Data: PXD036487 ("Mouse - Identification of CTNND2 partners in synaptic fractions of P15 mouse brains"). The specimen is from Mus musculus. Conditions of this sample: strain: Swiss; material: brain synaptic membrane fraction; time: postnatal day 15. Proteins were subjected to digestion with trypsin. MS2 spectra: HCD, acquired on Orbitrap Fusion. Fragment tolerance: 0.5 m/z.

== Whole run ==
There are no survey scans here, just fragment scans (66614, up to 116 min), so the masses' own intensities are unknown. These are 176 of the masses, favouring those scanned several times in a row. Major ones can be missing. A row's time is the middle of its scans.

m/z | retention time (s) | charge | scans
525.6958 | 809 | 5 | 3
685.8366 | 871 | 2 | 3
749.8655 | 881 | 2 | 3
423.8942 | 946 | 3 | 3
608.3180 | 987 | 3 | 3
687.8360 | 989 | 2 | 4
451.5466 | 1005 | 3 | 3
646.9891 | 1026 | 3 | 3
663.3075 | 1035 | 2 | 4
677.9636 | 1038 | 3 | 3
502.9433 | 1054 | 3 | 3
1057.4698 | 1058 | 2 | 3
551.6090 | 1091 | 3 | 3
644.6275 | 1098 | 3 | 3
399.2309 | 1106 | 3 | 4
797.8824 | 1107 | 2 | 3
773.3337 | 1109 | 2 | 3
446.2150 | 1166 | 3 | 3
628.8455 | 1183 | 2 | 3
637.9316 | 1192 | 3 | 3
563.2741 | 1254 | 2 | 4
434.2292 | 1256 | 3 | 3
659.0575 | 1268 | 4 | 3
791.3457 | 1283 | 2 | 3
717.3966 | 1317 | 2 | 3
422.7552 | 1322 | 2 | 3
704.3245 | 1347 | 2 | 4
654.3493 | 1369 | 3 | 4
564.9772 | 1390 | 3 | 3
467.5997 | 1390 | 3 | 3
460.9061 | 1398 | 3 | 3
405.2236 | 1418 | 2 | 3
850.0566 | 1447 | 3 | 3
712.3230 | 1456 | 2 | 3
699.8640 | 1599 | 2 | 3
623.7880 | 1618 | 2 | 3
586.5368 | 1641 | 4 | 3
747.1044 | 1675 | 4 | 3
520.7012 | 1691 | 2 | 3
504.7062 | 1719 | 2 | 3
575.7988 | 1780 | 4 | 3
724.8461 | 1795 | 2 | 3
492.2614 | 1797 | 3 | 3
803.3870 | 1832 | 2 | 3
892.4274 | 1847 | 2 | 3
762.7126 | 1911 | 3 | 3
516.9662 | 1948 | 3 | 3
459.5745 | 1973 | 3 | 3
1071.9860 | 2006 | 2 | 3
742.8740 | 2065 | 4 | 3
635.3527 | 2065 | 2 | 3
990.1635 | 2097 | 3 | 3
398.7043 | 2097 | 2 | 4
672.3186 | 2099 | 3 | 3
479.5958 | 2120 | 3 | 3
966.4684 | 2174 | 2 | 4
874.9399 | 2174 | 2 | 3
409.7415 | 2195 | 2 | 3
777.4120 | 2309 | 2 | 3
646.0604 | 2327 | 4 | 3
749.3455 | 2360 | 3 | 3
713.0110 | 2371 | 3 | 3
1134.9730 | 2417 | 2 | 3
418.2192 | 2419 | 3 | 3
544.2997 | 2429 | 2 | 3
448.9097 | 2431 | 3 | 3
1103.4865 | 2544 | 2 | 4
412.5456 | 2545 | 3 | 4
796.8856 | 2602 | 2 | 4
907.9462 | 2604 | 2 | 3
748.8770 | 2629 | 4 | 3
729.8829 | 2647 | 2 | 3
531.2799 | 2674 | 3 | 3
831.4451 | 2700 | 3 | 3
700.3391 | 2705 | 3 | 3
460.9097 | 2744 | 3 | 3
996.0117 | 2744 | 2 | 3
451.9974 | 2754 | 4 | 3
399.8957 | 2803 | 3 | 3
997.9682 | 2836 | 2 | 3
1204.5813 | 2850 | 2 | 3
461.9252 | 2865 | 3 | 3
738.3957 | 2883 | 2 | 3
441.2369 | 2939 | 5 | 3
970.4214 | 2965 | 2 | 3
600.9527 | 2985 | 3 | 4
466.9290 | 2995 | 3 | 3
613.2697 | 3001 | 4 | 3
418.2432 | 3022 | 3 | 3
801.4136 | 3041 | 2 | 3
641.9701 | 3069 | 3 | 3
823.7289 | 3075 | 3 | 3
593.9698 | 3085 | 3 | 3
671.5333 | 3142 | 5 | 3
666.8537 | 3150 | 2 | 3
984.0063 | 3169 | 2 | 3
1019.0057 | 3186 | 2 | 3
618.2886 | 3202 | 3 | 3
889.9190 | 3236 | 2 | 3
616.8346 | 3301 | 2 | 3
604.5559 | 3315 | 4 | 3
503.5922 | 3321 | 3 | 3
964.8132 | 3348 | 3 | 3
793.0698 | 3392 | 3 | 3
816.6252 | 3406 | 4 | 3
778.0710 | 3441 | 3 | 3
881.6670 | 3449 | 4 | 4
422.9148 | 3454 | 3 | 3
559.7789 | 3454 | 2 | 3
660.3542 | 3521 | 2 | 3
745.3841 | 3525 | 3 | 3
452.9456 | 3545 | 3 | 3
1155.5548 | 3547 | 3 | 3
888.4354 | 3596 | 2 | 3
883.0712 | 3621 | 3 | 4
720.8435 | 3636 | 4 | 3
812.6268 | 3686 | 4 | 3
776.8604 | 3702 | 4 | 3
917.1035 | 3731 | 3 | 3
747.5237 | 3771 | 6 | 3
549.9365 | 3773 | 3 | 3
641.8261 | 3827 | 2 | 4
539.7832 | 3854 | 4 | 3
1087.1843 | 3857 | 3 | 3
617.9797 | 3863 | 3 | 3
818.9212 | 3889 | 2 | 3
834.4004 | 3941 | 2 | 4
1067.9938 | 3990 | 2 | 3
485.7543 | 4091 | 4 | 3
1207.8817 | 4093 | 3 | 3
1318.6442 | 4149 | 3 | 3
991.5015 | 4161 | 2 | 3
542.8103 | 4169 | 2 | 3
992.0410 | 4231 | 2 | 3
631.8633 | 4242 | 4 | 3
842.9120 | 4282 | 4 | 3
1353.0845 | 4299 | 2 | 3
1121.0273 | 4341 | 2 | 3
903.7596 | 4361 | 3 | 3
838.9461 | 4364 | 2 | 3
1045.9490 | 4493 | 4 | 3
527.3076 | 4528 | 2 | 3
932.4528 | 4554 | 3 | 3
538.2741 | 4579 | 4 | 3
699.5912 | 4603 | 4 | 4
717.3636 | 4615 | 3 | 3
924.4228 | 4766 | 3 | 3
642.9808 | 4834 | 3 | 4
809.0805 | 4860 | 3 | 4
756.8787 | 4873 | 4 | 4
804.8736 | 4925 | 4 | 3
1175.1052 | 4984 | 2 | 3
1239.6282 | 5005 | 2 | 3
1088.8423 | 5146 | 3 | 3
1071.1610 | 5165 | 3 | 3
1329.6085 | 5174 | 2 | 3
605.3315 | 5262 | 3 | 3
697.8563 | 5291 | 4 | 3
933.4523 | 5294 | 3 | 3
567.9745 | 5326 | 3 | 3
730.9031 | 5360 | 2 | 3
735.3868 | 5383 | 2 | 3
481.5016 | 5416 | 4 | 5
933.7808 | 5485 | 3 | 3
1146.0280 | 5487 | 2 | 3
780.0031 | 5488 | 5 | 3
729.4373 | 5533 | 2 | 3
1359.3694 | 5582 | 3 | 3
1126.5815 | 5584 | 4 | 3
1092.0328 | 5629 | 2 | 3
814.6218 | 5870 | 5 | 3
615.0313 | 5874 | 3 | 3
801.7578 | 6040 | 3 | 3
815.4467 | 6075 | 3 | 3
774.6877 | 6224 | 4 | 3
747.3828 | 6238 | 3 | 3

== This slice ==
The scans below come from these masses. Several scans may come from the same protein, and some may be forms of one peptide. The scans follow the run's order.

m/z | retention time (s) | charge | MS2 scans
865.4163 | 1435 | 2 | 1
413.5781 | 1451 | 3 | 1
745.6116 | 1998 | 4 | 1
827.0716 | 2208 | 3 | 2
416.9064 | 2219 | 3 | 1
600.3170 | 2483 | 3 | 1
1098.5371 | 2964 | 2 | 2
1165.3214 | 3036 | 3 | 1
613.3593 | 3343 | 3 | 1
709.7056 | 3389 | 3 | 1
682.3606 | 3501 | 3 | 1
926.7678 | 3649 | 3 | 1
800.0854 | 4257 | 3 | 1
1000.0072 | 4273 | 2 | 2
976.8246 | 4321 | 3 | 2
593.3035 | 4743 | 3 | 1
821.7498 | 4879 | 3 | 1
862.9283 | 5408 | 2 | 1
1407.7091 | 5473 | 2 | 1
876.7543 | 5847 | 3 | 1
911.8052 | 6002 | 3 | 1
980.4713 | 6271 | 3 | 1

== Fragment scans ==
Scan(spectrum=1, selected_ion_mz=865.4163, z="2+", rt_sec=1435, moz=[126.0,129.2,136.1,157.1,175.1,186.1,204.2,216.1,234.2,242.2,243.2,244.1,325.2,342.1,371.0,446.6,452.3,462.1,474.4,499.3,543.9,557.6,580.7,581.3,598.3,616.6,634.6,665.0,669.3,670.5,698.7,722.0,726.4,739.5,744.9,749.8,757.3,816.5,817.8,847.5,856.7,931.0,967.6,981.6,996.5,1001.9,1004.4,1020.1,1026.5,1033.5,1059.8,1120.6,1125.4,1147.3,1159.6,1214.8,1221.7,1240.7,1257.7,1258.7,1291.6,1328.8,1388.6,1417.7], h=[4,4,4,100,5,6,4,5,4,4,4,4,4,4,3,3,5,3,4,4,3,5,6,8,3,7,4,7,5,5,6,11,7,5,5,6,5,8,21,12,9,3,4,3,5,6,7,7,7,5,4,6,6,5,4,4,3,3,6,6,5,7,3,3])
Peak annotations: 234.2 [y2], 499.3 [y4], 598.3 [y5], 726.4 [y6], 1026.5 [y8], 1257.7 [y11], 1328.8 [y12], 665.0 [y12++], 722.0 [y13++], 175.1 [b2], 1004.4 [b10], 129.2 [y1-H2O], 581.3 [y5-NH3], 157.1 [b2-H2O], 856.7 [prec-H2O++]
Possible sequences: {"SSINAGSSWNQVQHSK": "near certain"}
Protein: Family with sequence similarity 217, member B (Fam217b, A2AJW5)

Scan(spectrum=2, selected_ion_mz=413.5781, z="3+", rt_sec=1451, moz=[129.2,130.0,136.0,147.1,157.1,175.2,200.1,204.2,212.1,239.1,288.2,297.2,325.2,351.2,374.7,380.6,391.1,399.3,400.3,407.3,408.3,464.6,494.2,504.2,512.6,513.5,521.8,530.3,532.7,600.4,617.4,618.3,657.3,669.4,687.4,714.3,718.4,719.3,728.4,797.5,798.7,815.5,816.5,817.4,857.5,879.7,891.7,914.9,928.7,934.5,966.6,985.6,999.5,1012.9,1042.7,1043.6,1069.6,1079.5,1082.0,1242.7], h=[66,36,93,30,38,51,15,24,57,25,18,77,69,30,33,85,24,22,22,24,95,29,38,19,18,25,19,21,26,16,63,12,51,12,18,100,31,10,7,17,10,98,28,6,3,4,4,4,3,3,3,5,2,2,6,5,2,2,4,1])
Peak annotations: 147.1 [y1], 530.3 [y4], 617.4 [y5], 718.4 [y6], 815.5 [y7], 408.3 [y7++], 928.7 [y8], 464.6 [y8++], 985.6 [y9], 1042.7 [y10], 521.8 [y10++], 380.6 [y11+++], 129.2 [y1-H2O], 600.4 [y5-NH3], 797.5 [y7-H2O], 351.2 [y6-NH3++ or y6-H2O++], 399.3 [y3-NH3 or y7-H2O++], 618.3 [y5 13C], 719.3 [y6 13C], 798.7 [y7-H2O 13C], 816.5 [y7 13C], 1043.6 [y10 13C]
Possible sequences: {"VPGGLPTSNLRK": "near certain"}
Protein: Neuron navigator 1 (Nav1, Q8CH77)

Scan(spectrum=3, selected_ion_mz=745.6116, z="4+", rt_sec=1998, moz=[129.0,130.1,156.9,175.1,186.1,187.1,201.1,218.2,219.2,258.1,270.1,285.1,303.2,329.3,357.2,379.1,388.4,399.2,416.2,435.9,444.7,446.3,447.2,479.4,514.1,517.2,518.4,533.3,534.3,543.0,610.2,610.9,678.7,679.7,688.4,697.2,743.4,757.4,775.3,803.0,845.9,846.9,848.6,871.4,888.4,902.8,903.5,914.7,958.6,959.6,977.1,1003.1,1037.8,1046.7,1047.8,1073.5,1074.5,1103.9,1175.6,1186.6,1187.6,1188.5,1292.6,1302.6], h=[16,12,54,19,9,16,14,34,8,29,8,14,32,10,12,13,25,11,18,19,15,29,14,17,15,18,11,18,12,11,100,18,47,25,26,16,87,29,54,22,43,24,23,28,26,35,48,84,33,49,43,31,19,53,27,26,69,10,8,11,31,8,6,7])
Peak annotations: 218.2 [y2], 1302.6 [y13], 845.9 [y17++], 902.8 [y18++], 959.6 [y19++], 1003.1 [y20++], 1046.7 [y21++], 285.1 [b2], 399.2 [b3], 688.4 [b6], 775.3 [b7], 388.4 [b7++], 888.4 [b8], 444.7 [b8++], 1175.6 [b11], 201.1 [y2-NH3], 757.4 [b7-H2O], 871.4 [b8-NH3], 129.0 [a1 or y1-H2O]
Possible sequences: {"RQNSSDSISSLNSITSHSSIGSSKDADAK": "very likely"}
Protein: Neuron navigator 1 (Nav1, Q8CH77)

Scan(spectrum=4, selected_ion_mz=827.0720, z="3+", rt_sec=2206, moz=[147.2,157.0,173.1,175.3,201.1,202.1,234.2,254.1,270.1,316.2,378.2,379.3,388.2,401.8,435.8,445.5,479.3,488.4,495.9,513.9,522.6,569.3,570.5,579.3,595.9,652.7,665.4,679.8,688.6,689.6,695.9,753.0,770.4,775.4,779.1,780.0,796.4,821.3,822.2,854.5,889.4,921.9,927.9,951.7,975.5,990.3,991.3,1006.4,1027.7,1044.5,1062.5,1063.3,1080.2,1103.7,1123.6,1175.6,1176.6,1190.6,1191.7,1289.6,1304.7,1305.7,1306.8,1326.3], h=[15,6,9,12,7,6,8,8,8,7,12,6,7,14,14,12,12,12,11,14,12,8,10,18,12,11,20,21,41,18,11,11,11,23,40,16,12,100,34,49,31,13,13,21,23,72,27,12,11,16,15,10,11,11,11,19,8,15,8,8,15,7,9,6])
Against scan 3, the neutral mass is about 500.22 Da lighter. The peaks in common include that scan's b7, b7++ and b11. Shifted by that mass, divided by the ion's charge: scan 3's y17++ to 595.9 (y12++ here), y18++ to 652.7 (y13++ here), y20++ to 753.0 (y15++ here).
Peak annotations: 147.2 [y1], 234.2 [y2], 378.2 [y4], 665.4 [y7], 401.8 [y8++], 889.4 [y9], 445.5 [y9++], 495.9 [y10++], 1103.7 [y11], 1190.6 [y12], 595.9 [y12++], 1304.7 [y13], 652.7 [y13++], 753.0 [y15++], 569.3 [y17+++], 775.4 [b7], 388.2 [b7++], 975.5 [b9], 488.4 [b9++], 1062.5 [b10], 1175.6 [b11], 1289.6 [b12], 951.7 [b18++], 1080.2 [b21++], 1123.6 [b22++], 1044.5 [b10-H2O], 679.8 [b13-H2O++], 435.8 [y13+++ or b8-H2O++], 688.6 [b13++ or y21-H2O+++], 821.3 [prec-H2O+++], 1063.3 [b10 13C], 1176.6 [b11 13C], 1191.7 [y12 13C], 1305.7 [y13 13C]
Possible sequences: {"RQNSSDSISSLNSITSHSSIGSSK": "near certain"}
Protein: Neuron navigator 1 (Nav1, Q8CH77)

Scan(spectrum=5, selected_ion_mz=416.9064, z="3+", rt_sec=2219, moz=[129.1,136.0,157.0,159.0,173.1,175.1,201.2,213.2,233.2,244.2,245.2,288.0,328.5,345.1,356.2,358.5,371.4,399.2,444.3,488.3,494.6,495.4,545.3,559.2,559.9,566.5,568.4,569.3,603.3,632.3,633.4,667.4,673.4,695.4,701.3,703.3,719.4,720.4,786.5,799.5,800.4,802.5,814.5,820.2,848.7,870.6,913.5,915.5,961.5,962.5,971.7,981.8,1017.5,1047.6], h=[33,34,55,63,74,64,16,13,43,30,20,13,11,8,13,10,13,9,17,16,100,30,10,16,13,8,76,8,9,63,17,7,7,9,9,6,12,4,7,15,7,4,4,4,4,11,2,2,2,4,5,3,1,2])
Peak annotations: 175.1 [y1], 288.0 [y2], 201.2 [y3++], 488.3 [y4], 603.3 [y5], 444.3 [y8++], 494.6 [y9++], 568.4 [y10++], 961.5 [b9], 157.0 [y1-H2O], 371.4 [y6-H2O++], 799.5 [y7-NH3], 233.2 [a2], 800.4 [y7-NH3 13C]
Possible sequences: {"LFTAGRDSIIR": "near certain"}
Protein: WD repeat-containing protein 48 (Wdr48, Q8BH57)

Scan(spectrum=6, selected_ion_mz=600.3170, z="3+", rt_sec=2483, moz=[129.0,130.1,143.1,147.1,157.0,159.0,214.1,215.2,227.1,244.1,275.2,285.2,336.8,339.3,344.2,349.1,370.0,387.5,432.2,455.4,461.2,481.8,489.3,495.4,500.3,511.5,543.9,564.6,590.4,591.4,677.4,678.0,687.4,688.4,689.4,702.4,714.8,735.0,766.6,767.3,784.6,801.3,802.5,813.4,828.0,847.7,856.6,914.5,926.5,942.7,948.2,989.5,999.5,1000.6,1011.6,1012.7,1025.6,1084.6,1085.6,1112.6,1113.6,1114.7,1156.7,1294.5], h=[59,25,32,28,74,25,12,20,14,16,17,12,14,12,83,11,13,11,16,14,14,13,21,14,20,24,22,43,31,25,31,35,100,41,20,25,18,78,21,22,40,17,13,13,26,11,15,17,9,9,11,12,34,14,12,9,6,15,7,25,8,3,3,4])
Peak annotations: 489.3 [y4], 590.4 [y5], 687.4 [y6], 344.2 [y6++], 914.5 [y9], 1011.6 [y10], 677.4 [y13++], 735.0 [y14++], 784.6 [y15++], 828.0 [y16++], 856.6 [y17++], 999.5 [b11], 500.3 [b11++], 1112.6 [b12], 847.7 [y17-H2O++], 214.1 [b3-H2O], 688.4 [y6 13C], 1000.6 [b11 13C], 1012.7 [y10 13C], 1113.6 [b12 13C]
Possible sequences: {"SGSVDSRVPGGLPTSNLR": "near certain"}
Protein: Neuron navigator 1 (Nav1, Q8CH77)

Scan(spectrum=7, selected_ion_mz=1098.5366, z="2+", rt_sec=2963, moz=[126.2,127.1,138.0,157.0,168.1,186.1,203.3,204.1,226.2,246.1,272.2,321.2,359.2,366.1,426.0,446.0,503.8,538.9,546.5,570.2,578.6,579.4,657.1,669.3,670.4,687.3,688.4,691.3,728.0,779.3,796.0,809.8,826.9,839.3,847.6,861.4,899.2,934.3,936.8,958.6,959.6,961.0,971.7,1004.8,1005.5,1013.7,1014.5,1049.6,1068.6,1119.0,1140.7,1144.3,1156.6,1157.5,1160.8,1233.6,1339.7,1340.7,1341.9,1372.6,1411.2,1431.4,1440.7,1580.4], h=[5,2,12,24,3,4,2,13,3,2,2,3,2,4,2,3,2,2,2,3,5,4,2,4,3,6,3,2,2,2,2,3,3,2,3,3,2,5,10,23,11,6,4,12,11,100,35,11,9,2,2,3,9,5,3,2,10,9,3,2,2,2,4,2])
Peak annotations: 272.2 [y2], 359.2 [y3], 446.0 [y4], 861.4 [y9], 958.6 [y10], 1339.7 [y14], 1440.7 [y15], 936.8 [y20++], 1013.7 [y22++], 157.0 [y1-H2O], 1004.8 [y22-H2O++], 839.3 [b10-H2O], 959.6 [y10 13C], 1340.7 [y14 13C]
Possible sequences: {"VAPGPSSGCTPGQVPGSSALSSPR": "very likely"}
Protein: Neuron navigator 1 (Nav1, Q8CH77)

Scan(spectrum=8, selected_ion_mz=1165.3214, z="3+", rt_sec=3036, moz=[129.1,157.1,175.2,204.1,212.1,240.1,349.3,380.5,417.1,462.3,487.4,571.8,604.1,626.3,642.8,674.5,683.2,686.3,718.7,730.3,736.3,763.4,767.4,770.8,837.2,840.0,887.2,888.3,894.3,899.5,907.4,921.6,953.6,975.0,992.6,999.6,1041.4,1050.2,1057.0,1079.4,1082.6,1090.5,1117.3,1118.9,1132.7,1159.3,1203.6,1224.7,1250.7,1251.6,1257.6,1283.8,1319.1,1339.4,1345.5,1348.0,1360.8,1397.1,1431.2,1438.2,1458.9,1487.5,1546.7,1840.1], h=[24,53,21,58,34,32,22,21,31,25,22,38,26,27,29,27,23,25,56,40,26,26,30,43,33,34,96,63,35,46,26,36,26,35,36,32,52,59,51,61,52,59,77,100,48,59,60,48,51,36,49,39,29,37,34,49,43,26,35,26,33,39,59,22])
Peak annotations: -
Possible sequences: no confident match

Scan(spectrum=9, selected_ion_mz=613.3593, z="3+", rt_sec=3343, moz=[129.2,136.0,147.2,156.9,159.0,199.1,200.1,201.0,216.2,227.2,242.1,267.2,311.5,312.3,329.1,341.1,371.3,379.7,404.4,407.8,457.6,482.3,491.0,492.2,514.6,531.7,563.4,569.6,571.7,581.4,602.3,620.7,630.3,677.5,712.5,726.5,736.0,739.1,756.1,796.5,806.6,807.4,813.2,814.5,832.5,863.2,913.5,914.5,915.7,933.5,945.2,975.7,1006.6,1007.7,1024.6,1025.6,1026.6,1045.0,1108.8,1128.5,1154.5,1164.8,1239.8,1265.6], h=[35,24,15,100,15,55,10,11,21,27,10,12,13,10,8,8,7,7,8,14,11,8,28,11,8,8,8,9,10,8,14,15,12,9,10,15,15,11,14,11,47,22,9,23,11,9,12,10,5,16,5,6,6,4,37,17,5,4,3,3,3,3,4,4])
Peak annotations: 147.2 [y1], 404.4 [y4], 267.2 [y5++], 630.3 [y6], 1024.6 [y10], 1239.8 [y12], 620.7 [y12++], 712.5 [y14++], 756.1 [y15++], 806.6 [y16++], 863.2 [y17++], 227.2 [b2], 129.2 [y1-H2O], 216.2 [y2-H2O], 329.1 [y3-H2O], 581.4 [b6-H2O], 199.1 [a2], 407.8 [b8++ or y8++], 796.5 [b8-H2O or y8-H2O], 814.5 [y8 or b8], 1025.6 [y10 13C]
Possible sequences: {"LLTSALSKPLPSPEGISK": "near certain"}
Protein: Family with sequence similarity 217, member B (Fam217b, A2AJW5)

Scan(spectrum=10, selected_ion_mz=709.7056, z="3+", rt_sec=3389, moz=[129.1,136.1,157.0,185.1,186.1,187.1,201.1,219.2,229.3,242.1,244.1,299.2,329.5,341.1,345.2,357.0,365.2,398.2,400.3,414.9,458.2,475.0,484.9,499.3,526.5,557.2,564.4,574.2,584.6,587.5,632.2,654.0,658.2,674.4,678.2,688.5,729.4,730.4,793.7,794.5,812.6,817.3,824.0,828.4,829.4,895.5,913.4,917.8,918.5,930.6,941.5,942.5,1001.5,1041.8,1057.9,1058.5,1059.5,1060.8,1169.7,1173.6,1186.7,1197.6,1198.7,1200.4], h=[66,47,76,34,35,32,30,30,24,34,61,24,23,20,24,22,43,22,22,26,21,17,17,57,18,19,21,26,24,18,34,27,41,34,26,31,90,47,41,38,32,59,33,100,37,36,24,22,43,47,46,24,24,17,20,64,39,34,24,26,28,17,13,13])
Peak annotations: 244.1 [y2], 345.2 [y3], 632.2 [y6], 817.3 [y8], 930.6 [y9], 1001.5 [y10], 1058.5 [y11], 1186.7 [y12], 658.2 [b6], 729.4 [b7], 365.2 [b7++], 828.4 [b8], 414.9 [b8++], 941.5 [b9], 1197.6 [b12], 129.1 [y1-H2O], 398.2 [y4-H2O], 913.4 [y9-NH3 or a9], 730.4 [b7 13C], 829.4 [b8 13C], 1059.5 [y11 13C], 1198.7 [b12 13C]
Possible sequences: {"KNSEAQAVIQGALNASEATPK": "near certain"}
Protein: Neuron navigator 1 (Nav1, Q8CH77)

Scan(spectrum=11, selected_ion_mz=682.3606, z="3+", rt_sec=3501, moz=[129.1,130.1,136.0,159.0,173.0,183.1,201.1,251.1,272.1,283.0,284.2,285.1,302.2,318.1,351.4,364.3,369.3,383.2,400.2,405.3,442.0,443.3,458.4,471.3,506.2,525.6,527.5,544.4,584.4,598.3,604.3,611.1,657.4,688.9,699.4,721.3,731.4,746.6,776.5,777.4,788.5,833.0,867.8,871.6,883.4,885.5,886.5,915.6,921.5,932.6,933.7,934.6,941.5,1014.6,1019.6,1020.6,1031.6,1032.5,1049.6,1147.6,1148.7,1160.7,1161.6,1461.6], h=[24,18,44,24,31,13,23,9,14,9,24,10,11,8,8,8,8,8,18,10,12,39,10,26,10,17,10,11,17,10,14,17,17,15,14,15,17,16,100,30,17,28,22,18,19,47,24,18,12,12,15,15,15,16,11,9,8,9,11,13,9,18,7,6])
Peak annotations: 400.2 [y4], 471.3 [y5], 584.4 [y6], 788.5 [y8], 885.5 [y9], 443.3 [y9++], 1014.6 [y10], 159.0 [b3++], 932.6 [b9], 1031.6 [b10], 1160.7 [b11], 1461.6 [b14], 383.2 [y4-NH3], 731.4 [y7 or b7], 886.5 [y9 13C], 1161.6 [b11 13C]
Possible sequences: {"KTSLDVSNSVEPGFLAPGAR": "near certain"}
Protein: Neuron navigator 1 (Nav1, Q8CH77)

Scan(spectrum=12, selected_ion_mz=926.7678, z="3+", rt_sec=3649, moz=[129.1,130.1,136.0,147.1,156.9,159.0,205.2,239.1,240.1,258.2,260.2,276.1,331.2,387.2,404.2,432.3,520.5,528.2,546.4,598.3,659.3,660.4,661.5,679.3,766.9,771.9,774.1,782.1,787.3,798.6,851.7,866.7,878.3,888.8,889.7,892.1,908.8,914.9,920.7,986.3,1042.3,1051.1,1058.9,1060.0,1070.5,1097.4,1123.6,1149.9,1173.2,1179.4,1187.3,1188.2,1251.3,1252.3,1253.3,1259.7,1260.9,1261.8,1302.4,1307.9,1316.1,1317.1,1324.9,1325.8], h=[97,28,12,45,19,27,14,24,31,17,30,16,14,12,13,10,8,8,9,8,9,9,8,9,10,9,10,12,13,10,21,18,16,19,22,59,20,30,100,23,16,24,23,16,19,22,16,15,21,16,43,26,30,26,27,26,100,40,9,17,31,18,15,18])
Peak annotations: 147.1 [y1], 260.2 [y2], 331.2 [y3], 432.3 [y4], 546.4 [y5], 659.3 [y6], 798.6 [y14++], 1325.8 [y23++], 404.2 [b3], 239.1 [b2-H2O], 240.1 [b2-NH3], 387.2 [b3-NH3], 1251.3 [b22-H2O++], 129.1 [y1-H2O or b2++], 920.7 [prec-H2O+++], 136.0 [Imm-Y], 159.0 [Imm-W]
Possible sequences: {"KQFGAECKYQFQAWGECDLNTALK": "near certain"}
Protein: Pleiotrophin (Ptn, P63089)

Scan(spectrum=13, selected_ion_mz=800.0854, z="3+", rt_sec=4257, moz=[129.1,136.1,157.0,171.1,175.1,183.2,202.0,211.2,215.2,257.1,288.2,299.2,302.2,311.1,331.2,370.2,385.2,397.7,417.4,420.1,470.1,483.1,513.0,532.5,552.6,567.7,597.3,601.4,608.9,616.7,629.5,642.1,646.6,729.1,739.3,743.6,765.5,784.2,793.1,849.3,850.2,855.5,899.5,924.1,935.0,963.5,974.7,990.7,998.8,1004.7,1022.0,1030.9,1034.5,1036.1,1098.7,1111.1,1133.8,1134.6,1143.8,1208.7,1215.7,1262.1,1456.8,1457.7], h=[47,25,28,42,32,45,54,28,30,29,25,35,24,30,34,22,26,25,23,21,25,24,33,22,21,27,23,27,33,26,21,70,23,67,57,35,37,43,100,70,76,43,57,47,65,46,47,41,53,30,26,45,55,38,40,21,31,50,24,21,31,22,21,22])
Peak annotations: 175.1 [y1], 288.2 [y2], 417.4 [y3], 743.6 [y6], 1030.9 [y9], 1215.7 [y11], 1456.8 [y14], 729.1 [y14++], 793.1 [y15++], 899.5 [y17++], 998.8 [y19++], 1034.5 [y20++], 1098.7 [y21++], 331.2 [b3], 601.4 [b6], 385.2 [b4-NH3], 1457.7 [y14 13C]
Possible sequences: {"NSEAQAVIQGALNASEATPKELR via the M+1 peak": "very likely", "NSEAQAVIQ(deam)GALNASEATPKELR": "long shot"}
The extra dalton could be deamidation or an isotope peak.
Protein: Neuron navigator 1 (Nav1, Q8CH77)

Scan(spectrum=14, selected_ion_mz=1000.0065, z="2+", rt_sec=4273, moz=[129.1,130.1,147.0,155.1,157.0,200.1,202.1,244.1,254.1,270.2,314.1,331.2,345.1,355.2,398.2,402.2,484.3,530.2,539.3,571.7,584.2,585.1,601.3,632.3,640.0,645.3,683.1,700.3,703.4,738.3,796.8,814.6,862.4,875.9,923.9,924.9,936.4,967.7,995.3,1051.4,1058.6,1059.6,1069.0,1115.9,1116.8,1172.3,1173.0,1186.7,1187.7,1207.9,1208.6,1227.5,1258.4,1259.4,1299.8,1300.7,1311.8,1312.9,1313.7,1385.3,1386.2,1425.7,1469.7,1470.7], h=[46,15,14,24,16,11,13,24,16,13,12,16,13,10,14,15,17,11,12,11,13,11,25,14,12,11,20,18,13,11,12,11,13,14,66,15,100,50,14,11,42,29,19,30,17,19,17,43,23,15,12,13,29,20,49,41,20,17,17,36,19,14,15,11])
Against scan 10, this peptide measures about 128.10 Da lighter. The peaks in common include that scan's y2, y3, y6, y11 and y12. Moved by the same mass: scan 10's b6 to 530.2 (b5 here), b7 to 601.3 (b6 here), b8 to 700.3 (b7 here).
Peak annotations: 147.0 [y1], 244.1 [y2], 345.1 [y3], 632.3 [y6], 703.4 [y7], 1058.6 [y11], 1186.7 [y12], 1299.8 [y13], 1469.7 [y15], 202.1 [b2], 331.2 [b3], 402.2 [b4], 530.2 [b5], 601.3 [b6], 700.3 [b7], 129.1 [y1-H2O], 398.2 [y4-H2O], 314.1 [b3-NH3], 584.2 [b6-NH3], 1059.6 [y11 13C], 1187.7 [y12 13C], 1300.7 [y13 13C], 1470.7 [y15 13C]
Possible sequences: {"NSEAQAVIQGALNASEATPK": "near certain"}
Protein: Neuron navigator 1 (Nav1, Q8CH77)

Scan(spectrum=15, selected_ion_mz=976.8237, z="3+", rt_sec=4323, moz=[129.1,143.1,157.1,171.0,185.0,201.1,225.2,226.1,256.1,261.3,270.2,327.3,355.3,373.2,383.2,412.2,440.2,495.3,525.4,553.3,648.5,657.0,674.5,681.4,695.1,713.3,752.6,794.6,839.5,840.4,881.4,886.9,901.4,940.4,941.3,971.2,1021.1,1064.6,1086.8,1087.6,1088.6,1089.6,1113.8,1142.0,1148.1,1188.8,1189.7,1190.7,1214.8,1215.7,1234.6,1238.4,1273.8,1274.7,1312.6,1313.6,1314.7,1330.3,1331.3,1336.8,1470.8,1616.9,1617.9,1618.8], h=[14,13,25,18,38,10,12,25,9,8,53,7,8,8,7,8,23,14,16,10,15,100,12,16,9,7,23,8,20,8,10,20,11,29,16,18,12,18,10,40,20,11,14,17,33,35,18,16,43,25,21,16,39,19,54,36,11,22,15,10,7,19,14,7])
Peak annotations: 261.3 [y2], 495.3 [y4], 681.4 [y6], 839.5 [y8], 940.4 [y9], 1087.6 [y10], 1312.6 [y12], 657.0 [y12++], 713.3 [y13++], 1188.8 [y21++], 1330.3 [y24++], 171.0 [b2], 270.2 [b3], 383.2 [b4], 440.2 [b5], 553.3 [b6], 695.1 [b13++], 1616.9 [b15], 129.1 [y1-H2O], 143.1 [a2], 355.3 [a4], 525.4 [a6], 752.6 [y7 or b14++], 1273.8 [b12 or y23++], 971.2 [prec-H2O+++], 840.4 [y8 13C], 941.3 [y9 13C], 1088.6 [y10 13C], 1313.6 [y12 13C], 1617.9 [b15 13C]
Possible sequences: {"GLVLGIYAKDKDDDLPQFTSAGESFNK": "near certain"}
Protein: Cytosol aminopeptidase (Lap3, Q9CPY7)

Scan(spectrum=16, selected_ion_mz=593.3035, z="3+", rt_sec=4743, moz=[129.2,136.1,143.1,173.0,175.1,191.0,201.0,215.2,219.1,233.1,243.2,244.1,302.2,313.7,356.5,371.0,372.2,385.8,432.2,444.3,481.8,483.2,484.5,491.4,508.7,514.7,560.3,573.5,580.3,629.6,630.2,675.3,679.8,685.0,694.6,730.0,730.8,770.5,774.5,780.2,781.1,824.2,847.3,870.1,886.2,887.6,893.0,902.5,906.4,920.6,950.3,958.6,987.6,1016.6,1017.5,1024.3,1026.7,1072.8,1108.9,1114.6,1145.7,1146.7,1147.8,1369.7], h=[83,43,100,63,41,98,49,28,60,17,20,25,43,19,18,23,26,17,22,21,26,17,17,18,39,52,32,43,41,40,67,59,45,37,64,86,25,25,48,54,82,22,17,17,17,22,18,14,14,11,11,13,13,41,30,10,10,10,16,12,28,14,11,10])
Peak annotations: 175.1 [y1], 432.2 [y4], 560.3 [y5], 675.3 [y6], 774.5 [y7], 887.6 [y8], 444.3 [y8++], 1016.6 [y9], 508.7 [y9++], 1145.7 [y10], 573.5 [y10++], 630.2 [y11++], 694.6 [y12++], 730.0 [y13++], 780.2 [y14++], 219.1 [b2], 201.0 [b2-H2O], 302.2 [b3-H2O], 191.0 [a2], 1017.5 [y9 13C], 1146.7 [y10 13C]
Possible sequences: {"SMTAELEELVDKASVR": "near certain"}
Protein: Isoform 2 of SH3 and multiple ankyrin repeat domains protein 2 (Shank2, Q80Z38-2) (or a close relative)

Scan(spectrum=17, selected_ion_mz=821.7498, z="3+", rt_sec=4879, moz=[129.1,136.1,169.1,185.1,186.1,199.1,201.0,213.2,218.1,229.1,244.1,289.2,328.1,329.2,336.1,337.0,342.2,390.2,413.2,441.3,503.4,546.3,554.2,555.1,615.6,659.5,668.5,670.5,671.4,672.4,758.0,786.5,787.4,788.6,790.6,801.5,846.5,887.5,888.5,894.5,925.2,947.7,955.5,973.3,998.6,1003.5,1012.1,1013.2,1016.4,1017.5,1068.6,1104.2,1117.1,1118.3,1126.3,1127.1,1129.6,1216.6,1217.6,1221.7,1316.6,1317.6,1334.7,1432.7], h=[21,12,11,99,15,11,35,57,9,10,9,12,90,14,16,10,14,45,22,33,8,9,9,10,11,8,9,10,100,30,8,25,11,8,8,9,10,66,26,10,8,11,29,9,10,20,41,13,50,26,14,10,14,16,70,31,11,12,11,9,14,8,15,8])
Peak annotations: 218.1 [y2], 289.2 [y3], 390.2 [y4], 503.4 [y5], 671.4 [y7], 336.1 [y7++], 786.5 [y8], 887.5 [y9], 1016.4 [y10], 1129.6 [y11], 1216.6 [y12], 1432.7 [y14], 846.5 [y16++], 955.5 [y18++], 1012.1 [y19++], 1068.6 [y20++], 1126.3 [y21++], 213.2 [b2], 328.1 [b3], 441.3 [b4], 1334.7 [b12], 129.1 [y1-H2O], 998.6 [y10-H2O], 1117.1 [y21-H2O++], 1316.6 [b12-H2O], 185.1 [a2], 672.4 [y7 13C], 787.4 [y8 13C], 888.5 [y9 13C], 1017.5 [y10 13C], 1217.6 [y12 13C]
Possible sequences: {"LVDIICDKMSESLETDPAITAAK": "near certain"}
Protein: Ras-related protein Rab-3C (Rab3c, P62823)

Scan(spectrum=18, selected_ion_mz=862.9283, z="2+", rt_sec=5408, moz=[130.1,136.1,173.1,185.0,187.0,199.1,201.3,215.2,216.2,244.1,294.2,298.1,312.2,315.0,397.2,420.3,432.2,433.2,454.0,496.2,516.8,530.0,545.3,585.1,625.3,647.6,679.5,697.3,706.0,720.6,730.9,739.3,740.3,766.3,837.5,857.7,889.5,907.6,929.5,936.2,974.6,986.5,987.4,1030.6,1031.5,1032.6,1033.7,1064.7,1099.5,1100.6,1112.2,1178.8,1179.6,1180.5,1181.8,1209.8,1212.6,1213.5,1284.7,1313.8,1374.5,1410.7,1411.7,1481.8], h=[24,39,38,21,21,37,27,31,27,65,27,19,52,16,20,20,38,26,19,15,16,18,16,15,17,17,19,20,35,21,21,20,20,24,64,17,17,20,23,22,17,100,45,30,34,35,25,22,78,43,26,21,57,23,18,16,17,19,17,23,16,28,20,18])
Peak annotations: 420.3 [y4], 679.5 [y6], 766.3 [y7], 929.5 [y8], 986.5 [y9], 1099.5 [y10], 1212.6 [y11], 1313.8 [y12], 1410.7 [y13], 706.0 [y13++], 1481.8 [y14], 244.1 [b2], 315.0 [b3], 739.3 [b7], 130.1 [y1-NH3], 136.1 [Imm-Y], 987.4 [y9 13C], 1100.6 [y10 13C], 1411.7 [y13 13C]
Possible sequences: {"GWAPTLIGYSMQGLCK": "near certain"}
Protein: Solute carrier family 25 member 3 (Slc25a3, Q8VEM8)

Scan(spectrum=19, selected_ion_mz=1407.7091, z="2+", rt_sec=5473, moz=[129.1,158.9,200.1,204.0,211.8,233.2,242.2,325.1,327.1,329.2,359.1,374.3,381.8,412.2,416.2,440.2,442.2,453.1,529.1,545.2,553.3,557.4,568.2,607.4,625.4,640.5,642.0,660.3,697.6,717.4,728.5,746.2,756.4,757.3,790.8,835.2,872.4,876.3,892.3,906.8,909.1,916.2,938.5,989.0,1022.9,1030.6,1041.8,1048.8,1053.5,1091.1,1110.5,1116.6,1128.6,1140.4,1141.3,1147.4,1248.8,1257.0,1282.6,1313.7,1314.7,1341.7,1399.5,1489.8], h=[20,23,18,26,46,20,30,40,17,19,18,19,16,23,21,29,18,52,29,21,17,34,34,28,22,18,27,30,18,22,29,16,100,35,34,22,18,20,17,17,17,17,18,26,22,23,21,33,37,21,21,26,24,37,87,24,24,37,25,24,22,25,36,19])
Peak annotations: 233.2 [y2], 545.2 [y5], 756.4 [y7], 892.3 [y16++], 242.2 [b2], 442.2 [b4], 916.2 [b16++], 1313.7 [b12-H2O], 757.3 [y7 13C]
Possible sequences: {"LQEAANYIESPDRETILDPNLQATL": "very likely"}
Protein: Neuron navigator 1 (Nav1, Q8CH77)

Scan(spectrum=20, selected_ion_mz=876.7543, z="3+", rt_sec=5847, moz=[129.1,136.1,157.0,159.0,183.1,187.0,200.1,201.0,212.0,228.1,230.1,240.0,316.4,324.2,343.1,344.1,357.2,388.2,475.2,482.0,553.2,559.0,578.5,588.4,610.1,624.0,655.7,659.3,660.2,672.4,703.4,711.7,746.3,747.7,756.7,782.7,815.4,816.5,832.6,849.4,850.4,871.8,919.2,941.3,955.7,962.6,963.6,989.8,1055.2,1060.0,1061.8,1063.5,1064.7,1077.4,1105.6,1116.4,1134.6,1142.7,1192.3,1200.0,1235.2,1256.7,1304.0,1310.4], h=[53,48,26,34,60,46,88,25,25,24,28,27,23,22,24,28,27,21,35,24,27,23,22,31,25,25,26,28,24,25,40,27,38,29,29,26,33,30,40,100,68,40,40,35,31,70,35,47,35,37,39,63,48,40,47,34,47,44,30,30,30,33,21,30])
Peak annotations: 588.4 [y6], 659.3 [y7], 746.3 [y8], 849.4 [y9], 962.6 [y10], 482.0 [y10++], 1063.5 [y11], 1134.6 [y12], 159.0 [b2], 230.1 [b3], 344.1 [b4], 703.4 [b7], 711.7 [b14++], 782.7 [b16++], 941.3 [b19++], 129.1 [y1-H2O], 200.1 [y2-H2O], 212.0 [b3-H2O], 475.2 [y5 or b5], 850.4 [y9 13C], 963.6 [y10 13C], 1064.7 [y11 13C]
Possible sequences: {"ASANMDLMRADMGGAATICSAIVSAAK via the M+2 peak": "near certain"}
Protein: Cytosol aminopeptidase (Lap3, Q9CPY7)

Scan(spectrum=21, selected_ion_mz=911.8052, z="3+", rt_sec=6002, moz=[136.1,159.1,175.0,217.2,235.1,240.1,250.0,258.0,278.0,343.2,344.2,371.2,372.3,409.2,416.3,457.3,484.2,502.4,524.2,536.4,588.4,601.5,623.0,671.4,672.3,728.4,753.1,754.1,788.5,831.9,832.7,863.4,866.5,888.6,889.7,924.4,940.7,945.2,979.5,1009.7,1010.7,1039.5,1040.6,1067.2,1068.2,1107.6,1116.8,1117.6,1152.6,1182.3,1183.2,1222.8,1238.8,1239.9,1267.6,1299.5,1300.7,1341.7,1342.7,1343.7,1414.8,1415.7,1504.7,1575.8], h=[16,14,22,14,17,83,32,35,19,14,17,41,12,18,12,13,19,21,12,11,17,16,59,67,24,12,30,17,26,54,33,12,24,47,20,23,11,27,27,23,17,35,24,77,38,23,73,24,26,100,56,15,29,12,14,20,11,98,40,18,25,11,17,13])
Peak annotations: 175.0 [y1], 416.3 [y4], 866.5 [y8], 979.5 [y9], 1107.6 [y10], 623.0 [y11++], 1341.7 [y12], 671.4 [y12++], 1504.7 [y13], 753.1 [y13++], 1575.8 [y14], 831.9 [y15++], 888.6 [y16++], 945.2 [y17++], 1009.7 [y18++], 1067.2 [y19++], 1116.8 [y20++], 1182.3 [y21++], 1238.8 [y22++], 159.1 [b2], 258.0 [b3], 371.2 [b4], 601.5 [b6], 536.4 [b10++], 240.1 [b3-H2O], 484.2 [b5-H2O], 343.2 [a4], 502.4 [b5 or y13+++], 788.5 [y14++ or y21+++], 136.1 [Imm-Y], 372.3 [b4 13C], 1342.7 [y12 13C]
Possible sequences: {"ASVIMVDELLSAYPHQLSFSEAGLR": "near certain"}
Protein: Sodium/potassium/calcium exchanger 3 (Slc24a3, Q99PD7)

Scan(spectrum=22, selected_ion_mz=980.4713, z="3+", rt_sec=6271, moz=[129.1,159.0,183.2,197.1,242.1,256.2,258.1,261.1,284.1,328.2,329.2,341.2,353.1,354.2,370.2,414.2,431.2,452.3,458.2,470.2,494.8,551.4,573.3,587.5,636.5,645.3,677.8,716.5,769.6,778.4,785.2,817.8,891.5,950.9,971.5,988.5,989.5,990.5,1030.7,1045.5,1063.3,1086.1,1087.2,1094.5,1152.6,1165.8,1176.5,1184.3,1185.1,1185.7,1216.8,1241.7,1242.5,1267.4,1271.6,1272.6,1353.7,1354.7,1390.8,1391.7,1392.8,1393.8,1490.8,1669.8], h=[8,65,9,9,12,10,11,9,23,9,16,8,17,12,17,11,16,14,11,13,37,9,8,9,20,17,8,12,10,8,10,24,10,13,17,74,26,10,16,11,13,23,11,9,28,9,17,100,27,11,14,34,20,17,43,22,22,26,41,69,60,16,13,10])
Peak annotations: 891.5 [y8], 988.5 [y9], 494.8 [y9++], 1271.6 [y11], 636.5 [y11++], 1086.1 [y18++], 1184.3 [y20++], 1241.7 [y21++], 329.2 [b3], 458.2 [b4], 573.3 [b5], 778.4 [b13++], 1353.7 [b23++], 129.1 [y1-H2O], 971.5 [y9-NH3], 769.6 [b13-H2O++ or b7], 159.0 [Imm-W], 989.5 [y9 13C], 1272.6 [y11 13C]
Possible sequences: {"AAWEDPVEWVRDTLPWPSAQQDQSK": "very likely"}
Protein: Neuron navigator 1 (Nav1, Q8CH77)

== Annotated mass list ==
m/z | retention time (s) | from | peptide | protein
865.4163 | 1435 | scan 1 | SSINAGSSWNQVQHSK | Fam217b
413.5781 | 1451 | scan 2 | VPGGLPTSNLRK | Nav1
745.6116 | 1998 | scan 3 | RQNSSDSISSLNSITSHSSIGSSKDADAK | Nav1
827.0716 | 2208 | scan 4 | RQNSSDSISSLNSITSHSSIGSSK | Nav1
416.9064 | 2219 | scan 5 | LFTAGRDSIIR | Wdr48
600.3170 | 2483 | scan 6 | SGSVDSRVPGGLPTSNLR | Nav1
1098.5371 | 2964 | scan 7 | VAPGPSSGCTPGQVPGSSALSSPR | Nav1
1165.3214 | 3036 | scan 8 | unknown | -
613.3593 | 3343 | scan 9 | LLTSALSKPLPSPEGISK | Fam217b
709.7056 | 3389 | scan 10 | KNSEAQAVIQGALNASEATPK | Nav1
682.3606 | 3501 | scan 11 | KTSLDVSNSVEPGFLAPGAR | Nav1
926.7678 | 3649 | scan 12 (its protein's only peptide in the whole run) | KQFGAECKYQFQAWGECDLNTALK | Ptn (rests on one peptide)
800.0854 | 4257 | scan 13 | NSEAQAVIQGALNASEATPKELR via the M+1 peak | Nav1
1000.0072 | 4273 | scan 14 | NSEAQAVIQGALNASEATPK | Nav1
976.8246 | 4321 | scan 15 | GLVLGIYAKDKDDDLPQFTSAGESFNK | Lap3
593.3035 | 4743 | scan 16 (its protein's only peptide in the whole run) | SMTAELEELVDKASVR | Shank2 (or a close relative) (rests on one peptide)
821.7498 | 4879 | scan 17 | LVDIICDKMSESLETDPAITAAK | Rab3c
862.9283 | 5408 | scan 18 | GWAPTLIGYSMQGLCK | Slc25a3
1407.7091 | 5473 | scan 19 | LQEAANYIESPDRETILDPNLQATL | Nav1
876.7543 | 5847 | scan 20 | ASANMDLMRADMGGAATICSAIVSAAK via the M+2 peak | Lap3
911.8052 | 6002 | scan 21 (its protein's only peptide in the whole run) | ASVIMVDELLSAYPHQLSFSEAGLR | Slc24a3 (rests on one peptide)
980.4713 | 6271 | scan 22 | AAWEDPVEWVRDTLPWPSAQQDQSK | Nav1

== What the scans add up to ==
- Scans 1 and 9: 2 peptides of Family with sequence similarity 217, member B (Fam217b, A2AJW5). These scans cover residues 8-23 and 231-248 of its 387 residues.
- Scans 2, 3, 4, 6, 7, 10, 11, 13, 14, 19 and 22: 11 peptides of Neuron navigator 1 (Nav1, Q8CH77). These scans cover residues 72-90, 649-668, 1150-1173, 1176-1204, 1359-1382, 1784-1808 and 1851-1875 of its 1875 residues.
- Scans 15 and 20: 2 peptides of Cytosol aminopeptidase (Lap3, Q9CPY7). These scans cover residues 35-61 and 295-321 of its 519 residues.